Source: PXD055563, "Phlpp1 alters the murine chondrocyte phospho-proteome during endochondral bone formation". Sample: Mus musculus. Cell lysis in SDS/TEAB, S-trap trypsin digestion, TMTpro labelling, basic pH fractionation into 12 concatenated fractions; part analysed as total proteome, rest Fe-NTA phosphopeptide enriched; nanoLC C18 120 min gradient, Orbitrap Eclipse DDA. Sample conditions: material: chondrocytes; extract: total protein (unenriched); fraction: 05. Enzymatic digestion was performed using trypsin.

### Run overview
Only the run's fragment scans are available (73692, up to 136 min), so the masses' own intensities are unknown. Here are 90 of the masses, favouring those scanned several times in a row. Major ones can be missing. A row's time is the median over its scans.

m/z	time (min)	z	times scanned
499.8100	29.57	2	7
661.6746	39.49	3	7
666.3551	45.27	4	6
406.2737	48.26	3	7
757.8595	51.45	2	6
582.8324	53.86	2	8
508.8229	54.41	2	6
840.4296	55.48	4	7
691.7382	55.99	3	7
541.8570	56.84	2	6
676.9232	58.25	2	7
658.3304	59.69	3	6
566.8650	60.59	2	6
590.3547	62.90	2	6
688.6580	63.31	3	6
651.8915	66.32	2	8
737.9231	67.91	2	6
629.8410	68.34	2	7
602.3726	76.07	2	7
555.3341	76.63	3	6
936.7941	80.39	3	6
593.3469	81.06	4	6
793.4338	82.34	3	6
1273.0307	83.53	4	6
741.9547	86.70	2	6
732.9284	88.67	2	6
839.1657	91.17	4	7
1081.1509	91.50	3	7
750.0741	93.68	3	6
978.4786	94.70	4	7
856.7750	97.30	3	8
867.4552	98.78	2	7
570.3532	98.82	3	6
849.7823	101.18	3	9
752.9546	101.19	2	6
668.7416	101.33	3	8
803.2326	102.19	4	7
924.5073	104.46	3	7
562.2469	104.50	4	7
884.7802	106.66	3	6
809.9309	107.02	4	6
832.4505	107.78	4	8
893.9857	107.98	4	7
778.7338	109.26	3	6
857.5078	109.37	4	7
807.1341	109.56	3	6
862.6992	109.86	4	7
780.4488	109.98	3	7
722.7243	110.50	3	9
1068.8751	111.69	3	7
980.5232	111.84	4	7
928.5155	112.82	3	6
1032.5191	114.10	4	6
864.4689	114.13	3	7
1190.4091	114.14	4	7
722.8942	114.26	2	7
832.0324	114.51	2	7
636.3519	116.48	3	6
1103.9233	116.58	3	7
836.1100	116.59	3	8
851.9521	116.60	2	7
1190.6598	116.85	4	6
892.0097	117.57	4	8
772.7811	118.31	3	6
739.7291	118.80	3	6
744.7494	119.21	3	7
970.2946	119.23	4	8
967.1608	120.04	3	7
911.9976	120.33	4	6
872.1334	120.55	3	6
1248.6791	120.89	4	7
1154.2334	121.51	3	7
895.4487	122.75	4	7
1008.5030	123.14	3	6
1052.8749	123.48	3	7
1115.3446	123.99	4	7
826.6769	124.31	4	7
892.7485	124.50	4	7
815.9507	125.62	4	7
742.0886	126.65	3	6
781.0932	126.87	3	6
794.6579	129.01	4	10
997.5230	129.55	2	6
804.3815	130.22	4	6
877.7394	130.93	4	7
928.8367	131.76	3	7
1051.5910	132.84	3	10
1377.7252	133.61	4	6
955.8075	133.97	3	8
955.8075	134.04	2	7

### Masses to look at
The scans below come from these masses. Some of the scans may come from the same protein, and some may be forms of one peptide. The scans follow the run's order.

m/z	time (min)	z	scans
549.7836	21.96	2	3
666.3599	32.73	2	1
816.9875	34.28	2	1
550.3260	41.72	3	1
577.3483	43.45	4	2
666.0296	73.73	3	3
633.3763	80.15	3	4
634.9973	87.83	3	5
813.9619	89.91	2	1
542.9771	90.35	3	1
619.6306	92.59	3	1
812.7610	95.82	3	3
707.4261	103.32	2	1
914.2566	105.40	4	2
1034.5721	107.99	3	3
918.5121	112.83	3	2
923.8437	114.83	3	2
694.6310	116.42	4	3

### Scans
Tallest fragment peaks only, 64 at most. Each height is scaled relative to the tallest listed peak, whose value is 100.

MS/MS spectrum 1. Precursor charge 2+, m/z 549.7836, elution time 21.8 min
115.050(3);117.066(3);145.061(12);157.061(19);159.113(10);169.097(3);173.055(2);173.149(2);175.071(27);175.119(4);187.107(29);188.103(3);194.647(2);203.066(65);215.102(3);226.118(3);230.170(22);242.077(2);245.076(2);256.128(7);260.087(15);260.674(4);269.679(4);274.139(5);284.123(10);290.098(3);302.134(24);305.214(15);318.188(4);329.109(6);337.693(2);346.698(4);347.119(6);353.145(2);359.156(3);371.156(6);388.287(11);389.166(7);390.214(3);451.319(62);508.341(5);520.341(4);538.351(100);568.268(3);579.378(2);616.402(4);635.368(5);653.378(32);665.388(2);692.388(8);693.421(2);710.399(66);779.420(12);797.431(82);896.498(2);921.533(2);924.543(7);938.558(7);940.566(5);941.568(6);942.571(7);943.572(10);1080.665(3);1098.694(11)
Explained peaks: [(538.351, "y2+"), (797.431, "y5+"), (710.399, "y4+"), (203.066, "b2+"), (451.319, "y1+"), (653.378, "y3+"), (187.107, "int(VS)"), (175.071, "a2+"), (302.134, "b3+"), (305.214, "tag ion"), (260.087, "int(SGD)"), (145.061, "int(SG)"), (779.420, "y5-H2O+"), (284.123, "b3-H2O+"), (159.113, "int(VS-CO)"), (692.388, "y4-H2O+"), (389.166, "b4+"), (347.119, "int(SGDS)"), (371.156, "b4-H2O+"), (274.139, "a3+"), (635.368, "y3-H2O+"), (520.341, "y2-H2O+"), (346.698, "y4-H2O++"), (359.156, "int(DVSG)"), (390.214, "y5-H2O++"), (117.066, "int(SG-CO)"), (215.102, "int(DV)"), (169.097, "int(VS-H2O)"), (896.498, "y6+"), (242.077, "int(SGD-H2O)"), (173.055, "int(GD)")]
Proposed sequence: SDVSGDSK(+304.21) - 99%
Protein: p21-activated protein kinase-interacting protein 1 (Pak1ip1, Q9DCE5)

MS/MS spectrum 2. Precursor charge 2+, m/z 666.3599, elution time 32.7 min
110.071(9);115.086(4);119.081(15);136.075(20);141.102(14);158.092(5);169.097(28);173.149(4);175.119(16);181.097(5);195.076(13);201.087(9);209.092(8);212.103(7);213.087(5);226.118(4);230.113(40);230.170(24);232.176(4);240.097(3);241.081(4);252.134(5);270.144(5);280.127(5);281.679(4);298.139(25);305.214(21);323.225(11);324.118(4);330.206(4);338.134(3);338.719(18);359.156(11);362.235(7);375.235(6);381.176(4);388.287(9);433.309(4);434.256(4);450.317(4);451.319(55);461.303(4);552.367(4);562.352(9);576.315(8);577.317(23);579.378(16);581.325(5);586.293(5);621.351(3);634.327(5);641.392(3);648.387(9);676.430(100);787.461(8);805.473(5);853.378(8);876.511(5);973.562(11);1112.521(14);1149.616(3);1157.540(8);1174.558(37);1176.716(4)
Explained peaks: [(676.430, "y3+"), (451.319, "y1+"), (230.113, "b2+"), (298.139, "int(EPA)"), (305.214, "tag ion"), (579.378, "y2+"), (973.562, "y6+"), (359.156, "b3+"), (562.352, "y2-NH3+"), (787.461, "y4-H2O+"), (212.103, "b2-H2O+"), (805.473, "y4+"), (876.511, "y5+"), (213.087, "b2-NH3+"), (280.127, "int(EPA-H2O)"), (433.309, "y1-H2O+")]
Proposed sequence: TQEPAEPQK(+304.21) - 99%
Protein: Microtubule-associated protein 1A (Map1a, Q9QYR6)

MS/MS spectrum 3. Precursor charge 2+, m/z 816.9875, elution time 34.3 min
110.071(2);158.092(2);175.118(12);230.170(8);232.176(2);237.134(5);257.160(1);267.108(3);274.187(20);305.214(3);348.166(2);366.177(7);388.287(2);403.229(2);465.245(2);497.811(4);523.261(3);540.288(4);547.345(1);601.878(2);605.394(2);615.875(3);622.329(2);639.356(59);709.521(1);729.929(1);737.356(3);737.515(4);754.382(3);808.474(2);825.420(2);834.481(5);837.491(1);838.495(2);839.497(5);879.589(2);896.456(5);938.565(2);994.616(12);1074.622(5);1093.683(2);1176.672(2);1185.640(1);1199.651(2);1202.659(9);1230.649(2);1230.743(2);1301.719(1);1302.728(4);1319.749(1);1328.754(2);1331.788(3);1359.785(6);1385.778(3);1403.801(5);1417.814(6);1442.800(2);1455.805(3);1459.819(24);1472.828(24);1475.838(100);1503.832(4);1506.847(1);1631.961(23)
Explained peaks: [(639.356, "y5+"), (274.187, "y2+"), (175.118, "y1+"), (994.616, "b4+"), (366.177, "int(VHE)"), (1359.785, "b7+"), (896.456, "y8+"), (540.288, "y4+"), (497.811, "b4++"), (737.515, "b1+"), (615.875, "b6++"), (1331.788, "a7+"), (523.261, "y4-NH3+"), (737.356, "y6-NH3+"), (305.214, "tag ion"), (754.382, "y6+"), (158.092, "y1-NH3+"), (110.071, "Imm-H"), (825.420, "y7+"), (403.229, "y3+"), (1230.743, "b6+"), (622.329, "y5-NH3+"), (465.245, "int(VHEV)"), (1093.683, "b5+"), (879.589, "b3+"), (348.166, "int(VHE-H2O)"), (808.474, "prec-NH3++"), (547.345, "b5++"), (709.521, "a1+"), (257.160, "y2-NH3+"), (729.929, "b8++")]
Proposed sequence: (+304.21)-K(+304.21)AADVHEVR - 99%
Protein: Pyruvate kinase PKM (Pkm, P52480)

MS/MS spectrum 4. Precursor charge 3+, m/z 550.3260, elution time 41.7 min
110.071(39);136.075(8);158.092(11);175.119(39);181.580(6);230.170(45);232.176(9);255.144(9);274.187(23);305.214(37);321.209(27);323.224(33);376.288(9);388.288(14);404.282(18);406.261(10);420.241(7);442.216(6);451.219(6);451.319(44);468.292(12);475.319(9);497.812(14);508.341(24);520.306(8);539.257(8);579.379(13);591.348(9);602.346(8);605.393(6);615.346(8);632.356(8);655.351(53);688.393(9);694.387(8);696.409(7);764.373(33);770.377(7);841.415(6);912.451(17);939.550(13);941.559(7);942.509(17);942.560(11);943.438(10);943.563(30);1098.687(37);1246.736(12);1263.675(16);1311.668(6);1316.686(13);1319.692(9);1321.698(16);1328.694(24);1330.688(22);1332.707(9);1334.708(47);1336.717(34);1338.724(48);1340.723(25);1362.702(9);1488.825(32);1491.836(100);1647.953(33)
Compared with scan 3, the neutral mass is about 16.00 Da heavier. The peaks in common include that scan's b4++, y1+ and y2+. Shifted by that mass: that scan's b6+ to 1246.736, y5+ to 655.351, y6+ to 770.377, y7+ to 841.415, y8+ to 912.451.
Explained peaks: [(655.351, "y5+"), (175.119, "y1+"), (110.071, "Imm-H"), (305.214, "tag ion"), (274.187, "y2+"), (912.451, "y8+"), (497.812, "b4++"), (1246.736, "b6+"), (158.092, "y1-NH3+"), (688.393, "b7++"), (539.257, "y4-NH3+"), (770.377, "y6+"), (841.415, "y7+")]
Proposed sequence: (+304.21)-K(+304.21)AADVH(+15.99)EVR - 75%
Protein: Pyruvate kinase PKM (Pkm, P52480), if the peptide is right

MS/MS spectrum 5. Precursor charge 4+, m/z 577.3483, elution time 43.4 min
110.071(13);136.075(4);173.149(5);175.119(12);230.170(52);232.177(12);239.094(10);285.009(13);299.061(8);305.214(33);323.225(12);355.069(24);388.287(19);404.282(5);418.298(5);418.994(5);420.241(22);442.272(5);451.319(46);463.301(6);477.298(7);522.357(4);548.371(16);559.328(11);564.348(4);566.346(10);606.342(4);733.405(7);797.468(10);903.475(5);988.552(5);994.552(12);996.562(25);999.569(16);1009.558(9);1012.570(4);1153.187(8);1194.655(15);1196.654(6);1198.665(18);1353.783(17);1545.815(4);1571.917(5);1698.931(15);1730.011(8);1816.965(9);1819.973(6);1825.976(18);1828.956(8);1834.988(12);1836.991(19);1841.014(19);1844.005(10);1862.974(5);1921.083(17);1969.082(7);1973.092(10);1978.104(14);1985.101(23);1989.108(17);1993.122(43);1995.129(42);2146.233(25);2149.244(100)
Explained peaks: [(451.319, "y1+"), (305.214, "tag ion"), (420.241, "b1+"), (1353.783, "y6+"), (566.346, "y2+"), (477.298, "b3++"), (564.348, "y4++")]
Proposed sequence: (+304.21)-DK(+304.21)TPEEK(+304.21)DK(+304.21) - 90%
Protein: Microtubule-associated protein 1A (Map1a, Q9QYR6)

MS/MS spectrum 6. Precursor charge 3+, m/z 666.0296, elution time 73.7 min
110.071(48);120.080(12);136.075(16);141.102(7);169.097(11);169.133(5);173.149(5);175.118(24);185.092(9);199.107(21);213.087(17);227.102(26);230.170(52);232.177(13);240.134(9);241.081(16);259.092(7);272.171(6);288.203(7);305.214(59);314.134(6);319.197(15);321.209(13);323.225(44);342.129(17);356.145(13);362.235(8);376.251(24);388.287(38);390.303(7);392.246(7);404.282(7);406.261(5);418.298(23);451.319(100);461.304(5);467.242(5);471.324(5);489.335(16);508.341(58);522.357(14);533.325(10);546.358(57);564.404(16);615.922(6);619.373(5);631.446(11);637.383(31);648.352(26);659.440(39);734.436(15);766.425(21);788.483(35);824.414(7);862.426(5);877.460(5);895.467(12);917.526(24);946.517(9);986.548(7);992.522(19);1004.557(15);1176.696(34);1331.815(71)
Explained peaks: [(451.319, "y1+"), (305.214, "tag ion"), (508.341, "y2+"), (546.358, "b3+"), (659.440, "b4+"), (788.483, "b5+"), (637.383, "y3+"), (917.526, "b6+"), (376.251, "b1+"), (766.425, "y4+"), (992.522, "y6+"), (489.335, "b2+"), (319.197, "y3++"), (1004.557, "b7+"), (356.145, "int(PEE)"), (895.467, "y5+"), (631.446, "a4+"), (986.548, "b7-H2O+"), (314.134, "int(ESP)"), (619.373, "y3-H2O+"), (877.460, "y5-H2O+"), (471.324, "b2-H2O+")]
Proposed sequence: (+304.21)-ALGLEESPEEEGK(+304.21) - 99%
Protein: Microtubule-associated protein 1A (Map1a, Q9QYR6)

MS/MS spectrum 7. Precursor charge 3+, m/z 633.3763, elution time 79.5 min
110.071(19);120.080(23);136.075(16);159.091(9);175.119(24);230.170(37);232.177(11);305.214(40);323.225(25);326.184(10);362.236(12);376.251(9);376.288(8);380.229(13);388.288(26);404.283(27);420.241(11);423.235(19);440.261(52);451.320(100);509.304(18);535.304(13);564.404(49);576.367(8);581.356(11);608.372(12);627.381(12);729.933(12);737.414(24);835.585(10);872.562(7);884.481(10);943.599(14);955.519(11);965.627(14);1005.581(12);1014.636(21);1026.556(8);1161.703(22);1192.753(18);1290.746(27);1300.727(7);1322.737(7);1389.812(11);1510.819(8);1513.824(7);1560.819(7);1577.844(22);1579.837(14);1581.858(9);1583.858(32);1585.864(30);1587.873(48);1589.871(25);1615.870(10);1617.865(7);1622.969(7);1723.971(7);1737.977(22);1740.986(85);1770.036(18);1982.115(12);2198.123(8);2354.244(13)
Explained peaks: [(440.261, "y4+"), (305.214, "tag ion"), (1290.746, "y9+"), (737.414, "b4+"), (175.119, "y1+"), (120.080, "Imm-F"), (1161.703, "y8+"), (1014.636, "y7+"), (423.235, "y4-NH3+"), (509.304, "b2+"), (943.599, "y6+"), (608.372, "b3+"), (729.933, "b8++"), (362.236, "b1+"), (1389.812, "y10+"), (581.356, "y8++"), (955.519, "b6+"), (884.481, "b5+"), (326.184, "y3-NH3+"), (1026.556, "b7+"), (872.562, "y5+")]
Proposed sequence: (+304.21)-GFVEFAAK(+304.21)PPAR - 99%
Protein: Paraspeckle component 1 (Pspc1, Q8R326)

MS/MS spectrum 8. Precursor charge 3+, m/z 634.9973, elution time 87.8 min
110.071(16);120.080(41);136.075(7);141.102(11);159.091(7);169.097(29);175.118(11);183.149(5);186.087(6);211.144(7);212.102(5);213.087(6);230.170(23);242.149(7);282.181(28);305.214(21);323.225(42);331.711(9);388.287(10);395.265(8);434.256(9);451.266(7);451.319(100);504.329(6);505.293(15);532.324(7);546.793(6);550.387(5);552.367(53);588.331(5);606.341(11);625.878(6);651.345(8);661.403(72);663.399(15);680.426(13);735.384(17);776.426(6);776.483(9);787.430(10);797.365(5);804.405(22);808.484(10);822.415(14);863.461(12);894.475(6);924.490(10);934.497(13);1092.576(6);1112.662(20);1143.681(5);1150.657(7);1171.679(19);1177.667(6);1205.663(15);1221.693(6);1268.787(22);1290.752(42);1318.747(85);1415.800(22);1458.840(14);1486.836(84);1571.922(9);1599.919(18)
Explained peaks: [(661.403, "y5+"), (120.080, "Imm-F"), (804.405, "b5-H2O+"), (305.214, "tag ion"), (735.384, "b4+"), (505.293, "b2+"), (822.415, "b5+"), (934.497, "y8+"), (863.461, "y7+"), (606.341, "b3+"), (175.118, "y1+"), (434.256, "b1+"), (136.075, "Imm-Y"), (451.266, "y3+"), (776.426, "y6+"), (588.331, "b3-H2O+")]
Proposed sequence: (+304.21)-EATESFASDPILYR - 99%
Protein: Pyruvate kinase PKM (Pkm, P52480)

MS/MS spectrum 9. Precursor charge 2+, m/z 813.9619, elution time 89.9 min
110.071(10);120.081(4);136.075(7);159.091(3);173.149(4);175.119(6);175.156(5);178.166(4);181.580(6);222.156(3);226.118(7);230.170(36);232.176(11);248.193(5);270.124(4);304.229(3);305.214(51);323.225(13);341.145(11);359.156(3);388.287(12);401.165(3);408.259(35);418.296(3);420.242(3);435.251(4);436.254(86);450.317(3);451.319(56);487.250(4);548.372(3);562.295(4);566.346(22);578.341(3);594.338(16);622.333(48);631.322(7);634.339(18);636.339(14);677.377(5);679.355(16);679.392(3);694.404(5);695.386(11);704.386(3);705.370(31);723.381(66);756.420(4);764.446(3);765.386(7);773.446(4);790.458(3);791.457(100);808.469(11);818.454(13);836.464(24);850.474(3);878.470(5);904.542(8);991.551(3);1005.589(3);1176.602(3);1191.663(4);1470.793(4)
Explained peaks: [(791.457, "y4+"), (436.254, "b1+"), (723.381, "b3+"), (451.319, "y1+"), (305.214, "tag ion"), (622.333, "b2+"), (408.259, "a1+"), (705.370, "b3-H2O+"), (836.464, "b4+"), (566.346, "y2+"), (594.338, "a2+"), (818.454, "b4-H2O+"), (695.386, "a3+"), (808.469, "a4+"), (341.145, "int(PQD)"), (904.542, "y5+"), (226.118, "int(PQ)"), (677.377, "y3-NH3+"), (694.404, "y3+"), (1191.663, "y7+"), (773.446, "y4-H2O+"), (1176.602, "b7+"), (1005.589, "y6+"), (159.091, "Imm-W")]
Proposed sequence: (+304.21)-MWTLPQDK(+304.21) - 99%
Protein: p21-activated protein kinase-interacting protein 1 (Pak1ip1, Q9DCE5)

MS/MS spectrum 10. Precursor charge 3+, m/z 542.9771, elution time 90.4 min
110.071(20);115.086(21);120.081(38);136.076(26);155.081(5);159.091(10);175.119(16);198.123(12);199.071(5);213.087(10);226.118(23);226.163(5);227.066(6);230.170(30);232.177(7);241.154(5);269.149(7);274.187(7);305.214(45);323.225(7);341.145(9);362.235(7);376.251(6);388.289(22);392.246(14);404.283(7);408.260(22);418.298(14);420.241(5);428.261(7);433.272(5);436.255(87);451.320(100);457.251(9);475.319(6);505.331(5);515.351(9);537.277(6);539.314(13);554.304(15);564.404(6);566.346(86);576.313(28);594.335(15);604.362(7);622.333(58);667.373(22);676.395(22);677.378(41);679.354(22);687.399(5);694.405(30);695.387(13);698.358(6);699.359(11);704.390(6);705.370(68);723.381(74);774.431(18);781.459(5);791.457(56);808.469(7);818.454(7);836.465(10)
Same neutral mass as scan 9, in a different charge state and at about the same time. Shared peaks include scan 9's b1+, b2+, b3+, b4+, y1+, y2+, y3+ and y4+.
Explained peaks: [(451.320, "y1+"), (436.255, "b1+"), (566.346, "y2+"), (723.381, "b3+"), (705.370, "b3-H2O+"), (622.333, "b2+"), (791.457, "y4+"), (305.214, "tag ion"), (677.378, "y3-NH3+"), (694.405, "y3+"), (226.118, "int(PQ)"), (408.260, "a1+"), (676.395, "y3-H2O+"), (774.431, "y4-NH3+"), (594.335, "a2+"), (695.387, "a3+"), (198.123, "int(PQ-CO)"), (159.091, "Imm-W"), (836.465, "b4+"), (341.145, "int(PQD)"), (808.469, "a4+"), (818.454, "b4-H2O+"), (226.163, "y1++")]
Proposed sequence: (+304.21)-MWTLPQDK(+304.21) - 99%
Protein: p21-activated protein kinase-interacting protein 1 (Pak1ip1, Q9DCE5)

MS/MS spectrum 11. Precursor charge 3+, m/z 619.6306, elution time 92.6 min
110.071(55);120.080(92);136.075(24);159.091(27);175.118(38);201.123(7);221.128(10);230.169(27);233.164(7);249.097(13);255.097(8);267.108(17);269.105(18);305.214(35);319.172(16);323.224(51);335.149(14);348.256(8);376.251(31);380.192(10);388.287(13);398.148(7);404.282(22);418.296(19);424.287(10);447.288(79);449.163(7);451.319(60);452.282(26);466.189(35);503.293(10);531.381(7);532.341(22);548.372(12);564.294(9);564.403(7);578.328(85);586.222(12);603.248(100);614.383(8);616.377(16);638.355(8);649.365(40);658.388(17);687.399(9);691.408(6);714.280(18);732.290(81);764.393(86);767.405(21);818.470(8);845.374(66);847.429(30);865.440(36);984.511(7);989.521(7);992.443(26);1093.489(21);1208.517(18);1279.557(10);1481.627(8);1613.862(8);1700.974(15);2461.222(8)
Explained peaks: [(603.248, "y4+"), (120.080, "Imm-F"), (764.393, "b5+"), (578.328, "b3+"), (732.290, "y5+"), (447.288, "b2+"), (845.374, "y6+"), (110.071, "Imm-H"), (649.365, "b4+"), (175.118, "y1+"), (865.440, "b6+"), (466.189, "y3+"), (305.214, "tag ion"), (376.251, "b1+"), (847.429, "b6-H2O+"), (992.443, "y7+"), (1093.489, "y8+"), (714.280, "y5-H2O+"), (269.105, "int(HM)"), (1208.517, "y9+"), (267.108, "int(EH)"), (335.149, "y2+"), (249.097, "int(EH-H2O)"), (586.222, "y4-NH3+"), (1279.557, "y10+"), (380.192, "int(LEH)"), (348.256, "a1+"), (1481.627, "y12+"), (449.163, "y3-NH3+"), (398.148, "int(EHM)")]
Proposed sequence: (+304.21)-AAMADTFLEHMC(+57.02)R - 99%
Protein: Pyruvate kinase PKM (Pkm, P52480)

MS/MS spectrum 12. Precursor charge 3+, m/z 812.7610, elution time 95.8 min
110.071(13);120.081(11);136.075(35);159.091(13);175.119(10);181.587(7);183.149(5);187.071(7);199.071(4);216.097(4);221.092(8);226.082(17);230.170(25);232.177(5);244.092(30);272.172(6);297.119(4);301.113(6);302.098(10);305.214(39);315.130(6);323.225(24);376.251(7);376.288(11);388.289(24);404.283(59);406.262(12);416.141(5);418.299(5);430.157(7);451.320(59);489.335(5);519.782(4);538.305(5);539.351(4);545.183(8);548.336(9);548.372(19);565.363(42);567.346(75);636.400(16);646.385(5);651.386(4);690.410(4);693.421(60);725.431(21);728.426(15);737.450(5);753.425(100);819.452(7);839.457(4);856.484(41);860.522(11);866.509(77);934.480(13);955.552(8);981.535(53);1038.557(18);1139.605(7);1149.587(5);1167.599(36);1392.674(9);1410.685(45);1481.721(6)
Explained peaks: [(753.425, "b3+"), (866.509, "b4+"), (567.346, "b2+"), (693.421, "y4+"), (451.320, "y1+"), (404.283, "b1+"), (981.535, "b5+"), (1410.685, "b9+"), (565.363, "y2+"), (856.484, "y5+"), (305.214, "tag ion"), (1167.599, "b7+"), (136.075, "Imm-Y"), (244.092, "int(EN)"), (725.431, "a3+"), (1038.557, "b6+"), (226.082, "int(EN-H2O)"), (636.400, "y3+"), (159.091, "Imm-W"), (376.288, "a1+"), (302.098, "int(DGE)"), (1392.674, "b9-H2O+"), (548.336, "y2-NH3+"), (955.552, "y6+"), (221.092, "int(YG)"), (1139.605, "a7+"), (187.071, "int(GE)"), (430.157, "int(GENE)"), (301.113, "int(GEN)"), (315.130, "int(NEA)"), (1481.721, "b10+"), (416.141, "int(DGEN)"), (1149.587, "b7-H2O+"), (297.119, "int(NEA-H2O)"), (539.351, "a2+"), (839.457, "y5-NH3+"), (216.097, "int(EN-CO)")]
Proposed sequence: (+304.21)-VYWIDGENEAVYGANK(+304.21) - 99%
Protein: Very low-density lipoprotein receptor (Vldlr, P98156)

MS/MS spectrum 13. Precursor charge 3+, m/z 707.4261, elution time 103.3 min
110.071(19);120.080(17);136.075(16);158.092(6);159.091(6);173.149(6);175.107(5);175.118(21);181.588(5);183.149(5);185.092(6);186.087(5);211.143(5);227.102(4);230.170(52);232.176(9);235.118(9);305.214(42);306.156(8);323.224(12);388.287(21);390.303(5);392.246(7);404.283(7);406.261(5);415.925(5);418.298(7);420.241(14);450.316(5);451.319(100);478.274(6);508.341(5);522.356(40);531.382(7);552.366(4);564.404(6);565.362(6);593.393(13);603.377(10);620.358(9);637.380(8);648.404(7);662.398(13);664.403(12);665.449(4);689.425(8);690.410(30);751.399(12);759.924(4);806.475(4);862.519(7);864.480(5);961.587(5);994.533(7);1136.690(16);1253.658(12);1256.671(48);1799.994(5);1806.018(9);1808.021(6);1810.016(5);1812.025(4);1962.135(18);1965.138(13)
Explained peaks: [(451.319, "y1+"), (305.214, "tag ion"), (751.399, "b4+"), (620.358, "b3+"), (392.246, "b1+"), (564.404, "y2+"), (864.480, "b5+"), (806.475, "y4-H2O+")]
Proposed sequence: (+304.21)-SVEMLK(+304.21)EMIK(+304.21) - 99%
Protein: Pyruvate kinase PKM (Pkm, P52480)

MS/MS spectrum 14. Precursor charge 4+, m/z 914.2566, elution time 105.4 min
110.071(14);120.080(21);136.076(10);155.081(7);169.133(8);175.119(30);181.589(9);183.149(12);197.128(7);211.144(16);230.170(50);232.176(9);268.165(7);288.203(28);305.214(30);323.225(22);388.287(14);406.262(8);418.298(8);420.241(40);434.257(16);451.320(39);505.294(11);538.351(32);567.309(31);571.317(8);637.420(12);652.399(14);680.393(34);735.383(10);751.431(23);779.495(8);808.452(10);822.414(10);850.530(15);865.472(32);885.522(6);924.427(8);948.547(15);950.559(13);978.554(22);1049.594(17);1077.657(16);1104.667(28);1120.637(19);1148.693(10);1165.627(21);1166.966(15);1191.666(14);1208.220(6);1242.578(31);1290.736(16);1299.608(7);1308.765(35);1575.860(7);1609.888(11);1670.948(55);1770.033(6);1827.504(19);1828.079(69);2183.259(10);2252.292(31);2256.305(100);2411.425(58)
Relative to scan 8, this peptide measures about 1751.03 Da heavier. The peaks in common include that scan's b1+, b2+, b4+, b5+ and y1+.
Explained peaks: [(1242.578, "b9+"), (175.119, "y1+"), (305.214, "tag ion"), (288.203, "y2+"), (1104.667, "y7+"), (120.080, "Imm-F"), (1827.504, "prec++"), (434.257, "b1+"), (505.294, "b2+"), (822.414, "b5+"), (136.076, "Imm-Y"), (735.383, "b4+"), (406.262, "a1+"), (571.317, "y5+"), (1770.033, "y14+"), (885.522, "y14++")]
Proposed sequence: (+304.21)-EATESFASDPILYRPVAVALDTK(+304.21)GPEIR - 90%
Protein: Pyruvate kinase PKM (Pkm, P52480)

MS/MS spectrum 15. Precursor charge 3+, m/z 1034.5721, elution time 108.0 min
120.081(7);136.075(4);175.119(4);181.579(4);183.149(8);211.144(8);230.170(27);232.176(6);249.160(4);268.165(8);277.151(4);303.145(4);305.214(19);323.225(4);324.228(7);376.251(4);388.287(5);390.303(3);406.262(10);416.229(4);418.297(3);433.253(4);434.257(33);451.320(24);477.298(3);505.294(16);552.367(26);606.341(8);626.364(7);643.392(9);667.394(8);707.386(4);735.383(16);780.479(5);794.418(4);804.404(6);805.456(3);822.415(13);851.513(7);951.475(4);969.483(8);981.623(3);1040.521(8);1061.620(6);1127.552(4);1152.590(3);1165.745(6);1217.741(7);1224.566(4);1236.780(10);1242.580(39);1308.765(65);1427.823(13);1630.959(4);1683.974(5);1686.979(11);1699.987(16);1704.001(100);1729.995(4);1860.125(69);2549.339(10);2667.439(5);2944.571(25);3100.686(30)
Compared with scan 14, this peptide measures about 552.30 Da lighter. Shared peaks include scan 14's b1+, b2+, b4+, b5+ and b9+. Moved by the same mass: that scan's y7+ to 552.367 (y2+ here), y14+ to 1217.741 (y9+ here).
Explained peaks: [(1860.125, "y14+"), (1242.580, "b9+"), (434.257, "b1+"), (552.367, "y2+"), (451.320, "y1+"), (305.214, "tag ion"), (505.294, "b2+"), (735.383, "b4+"), (822.415, "b5+"), (406.262, "a1+"), (643.392, "int(PILYR)"), (969.483, "b6+"), (1040.521, "b7+"), (211.144, "int(PI)"), (268.165, "int(PVA)"), (667.394, "y3+"), (183.149, "int(PI-CO)"), (606.341, "b3+"), (1217.741, "y9+"), (324.228, "int(PIL)"), (851.513, "y5+"), (120.081, "Imm-F"), (804.404, "b5-H2O+"), (780.479, "y4+"), (707.386, "a4+"), (1224.566, "b9-H2O+"), (951.475, "b6-H2O+"), (794.418, "a5+"), (1127.552, "b8+"), (433.253, "int(LYR)"), (136.075, "Imm-Y"), (477.298, "a2+")]
Proposed sequence: (+304.21)-EATESFASDPILYRPVAVALDTK(+304.21) - 99%
Protein: Pyruvate kinase PKM (Pkm, P52480)

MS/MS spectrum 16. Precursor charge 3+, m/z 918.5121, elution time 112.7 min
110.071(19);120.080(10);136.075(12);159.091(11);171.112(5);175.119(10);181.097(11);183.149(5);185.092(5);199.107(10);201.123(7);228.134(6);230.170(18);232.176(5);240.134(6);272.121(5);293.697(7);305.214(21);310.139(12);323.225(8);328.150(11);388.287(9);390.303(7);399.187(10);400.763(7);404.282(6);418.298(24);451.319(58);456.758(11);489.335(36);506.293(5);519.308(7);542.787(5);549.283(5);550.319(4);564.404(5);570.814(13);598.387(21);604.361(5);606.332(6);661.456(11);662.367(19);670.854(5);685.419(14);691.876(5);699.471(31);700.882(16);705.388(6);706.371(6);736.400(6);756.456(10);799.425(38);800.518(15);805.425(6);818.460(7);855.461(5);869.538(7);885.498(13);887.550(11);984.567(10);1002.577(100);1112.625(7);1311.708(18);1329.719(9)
Explained peaks: [(1002.577, "b7+"), (451.319, "y1+"), (489.335, "b2+"), (699.471, "b4+"), (418.298, "b1+"), (598.387, "y2+"), (305.214, "tag ion"), (1311.708, "b10-H2O+"), (800.518, "b5+"), (685.419, "y3+"), (885.498, "y5+"), (310.139, "int(PTE-H2O)"), (181.097, "int(PT-H2O)"), (328.150, "int(PTE)"), (887.550, "b6+"), (399.187, "int(PTEA)"), (984.567, "y6+"), (199.107, "int(PT)"), (756.456, "y4+"), (120.080, "Imm-F"), (1329.719, "b10+"), (390.303, "a1+"), (869.538, "b6-H2O+"), (1112.625, "y8+"), (228.134, "int(AVG)"), (272.121, "int(EAA)"), (171.112, "int(AV)")]
Proposed sequence: (+304.21)-LAPITSDPTEAAAVGAVEASFK(+304.21) - 99%
Protein: Pyruvate kinase PKM (Pkm, P52480)

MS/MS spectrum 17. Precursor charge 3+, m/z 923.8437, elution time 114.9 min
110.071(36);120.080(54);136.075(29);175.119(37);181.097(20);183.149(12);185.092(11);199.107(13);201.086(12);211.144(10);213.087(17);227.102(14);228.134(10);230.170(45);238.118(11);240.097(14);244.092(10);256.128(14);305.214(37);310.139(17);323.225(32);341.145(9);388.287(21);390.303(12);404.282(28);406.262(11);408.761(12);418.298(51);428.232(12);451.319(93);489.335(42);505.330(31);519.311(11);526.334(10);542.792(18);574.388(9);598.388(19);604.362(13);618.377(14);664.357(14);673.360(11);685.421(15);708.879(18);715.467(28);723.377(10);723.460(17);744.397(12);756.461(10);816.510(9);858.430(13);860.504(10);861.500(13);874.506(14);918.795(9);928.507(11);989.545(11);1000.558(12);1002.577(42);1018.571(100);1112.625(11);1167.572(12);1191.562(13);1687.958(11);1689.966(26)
Explained peaks: [(1018.571, "b7+"), (451.319, "y1+"), (120.080, "Imm-F"), (418.298, "b1+"), (489.335, "b2+"), (305.214, "tag ion"), (715.467, "b4+"), (598.388, "y2+"), (685.421, "y3+"), (1000.558, "b7-H2O+"), (390.303, "a1+"), (1112.625, "y8+"), (228.134, "int(AVG)"), (756.461, "y4+"), (816.510, "b5+"), (574.388, "a3+")]
Proposed sequence: (+304.21)-LAP(+15.99)ITSDPTEAAAVGAVEASFK(+304.21) - 40%
Protein: Pyruvate kinase PKM (Pkm, P52480), if the peptide is right

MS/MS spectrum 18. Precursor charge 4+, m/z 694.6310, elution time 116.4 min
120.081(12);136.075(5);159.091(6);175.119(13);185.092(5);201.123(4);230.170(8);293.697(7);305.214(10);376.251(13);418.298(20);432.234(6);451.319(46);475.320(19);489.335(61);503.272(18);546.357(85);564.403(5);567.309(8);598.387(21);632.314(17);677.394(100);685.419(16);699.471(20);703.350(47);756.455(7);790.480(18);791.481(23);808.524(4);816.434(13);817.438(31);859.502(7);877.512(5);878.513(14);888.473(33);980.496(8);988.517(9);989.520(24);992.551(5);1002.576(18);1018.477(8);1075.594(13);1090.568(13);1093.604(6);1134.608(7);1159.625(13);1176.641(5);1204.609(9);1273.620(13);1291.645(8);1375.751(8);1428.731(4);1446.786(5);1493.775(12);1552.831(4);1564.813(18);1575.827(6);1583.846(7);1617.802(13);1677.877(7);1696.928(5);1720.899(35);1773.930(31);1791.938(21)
Explained peaks: none
Proposed sequence: no peptide assigned

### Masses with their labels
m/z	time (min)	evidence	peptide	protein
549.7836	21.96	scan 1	SDVSGDSK(+304.21)	Pak1ip1
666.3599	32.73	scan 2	TQEPAEPQK(+304.21)	Map1a
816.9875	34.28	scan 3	(+304.21)-K(+304.21)AADVHEVR	Pkm
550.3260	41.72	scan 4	(+304.21)-K(+304.21)AADVH(+15.99)EVR (uncertain)	Pkm, if the peptide is right
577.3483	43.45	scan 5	(+304.21)-DK(+304.21)TPEEK(+304.21)DK(+304.21)	Map1a
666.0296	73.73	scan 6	(+304.21)-ALGLEESPEEEGK(+304.21)	Map1a
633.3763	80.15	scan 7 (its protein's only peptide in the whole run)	(+304.21)-GFVEFAAK(+304.21)PPAR	Pspc1 (rests on one peptide)
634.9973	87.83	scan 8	(+304.21)-EATESFASDPILYR	Pkm
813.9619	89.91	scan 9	(+304.21)-MWTLPQDK(+304.21)	Pak1ip1
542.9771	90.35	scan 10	(+304.21)-MWTLPQDK(+304.21)	Pak1ip1
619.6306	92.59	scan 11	(+304.21)-AAMADTFLEHMC(+57.02)R	Pkm
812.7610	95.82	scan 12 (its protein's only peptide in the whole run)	(+304.21)-VYWIDGENEAVYGANK(+304.21)	Vldlr (rests on one peptide)
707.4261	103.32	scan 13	(+304.21)-SVEMLK(+304.21)EMIK(+304.21)	Pkm
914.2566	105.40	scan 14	(+304.21)-EATESFASDPILYRPVAVALDTK(+304.21)GPEIR	Pkm
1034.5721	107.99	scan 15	(+304.21)-EATESFASDPILYRPVAVALDTK(+304.21)	Pkm
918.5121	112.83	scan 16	(+304.21)-LAPITSDPTEAAAVGAVEASFK(+304.21)	Pkm
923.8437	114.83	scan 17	(+304.21)-LAP(+15.99)ITSDPTEAAAVGAVEASFK(+304.21) (only a guess)	Pkm, if the peptide is right
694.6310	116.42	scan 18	not assigned	-

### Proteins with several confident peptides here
- Scans 1, 9 and 10: 2 peptides of p21-activated protein kinase-interacting protein 1 (Pak1ip1, Q9DCE5). These scans cover residues 273-280 and 347-354 of its 382 residues.
- Scans 2, 5 and 6: 3 peptides of Microtubule-associated protein 1A (Map1a, Q9QYR6). These scans cover residues 1113-1121, 1470-1478 and 1600-1612 of its 2776 residues.
- Scans 3, 8, 11, 13, 14, 15 and 16: 7 peptides of Pyruvate kinase PKM (Pkm, P52480). These scans cover residues 20-32, 57-66, 93-120, 247-255 and 401-422 of its 531 residues. Scans 4 and 17 may belong here too.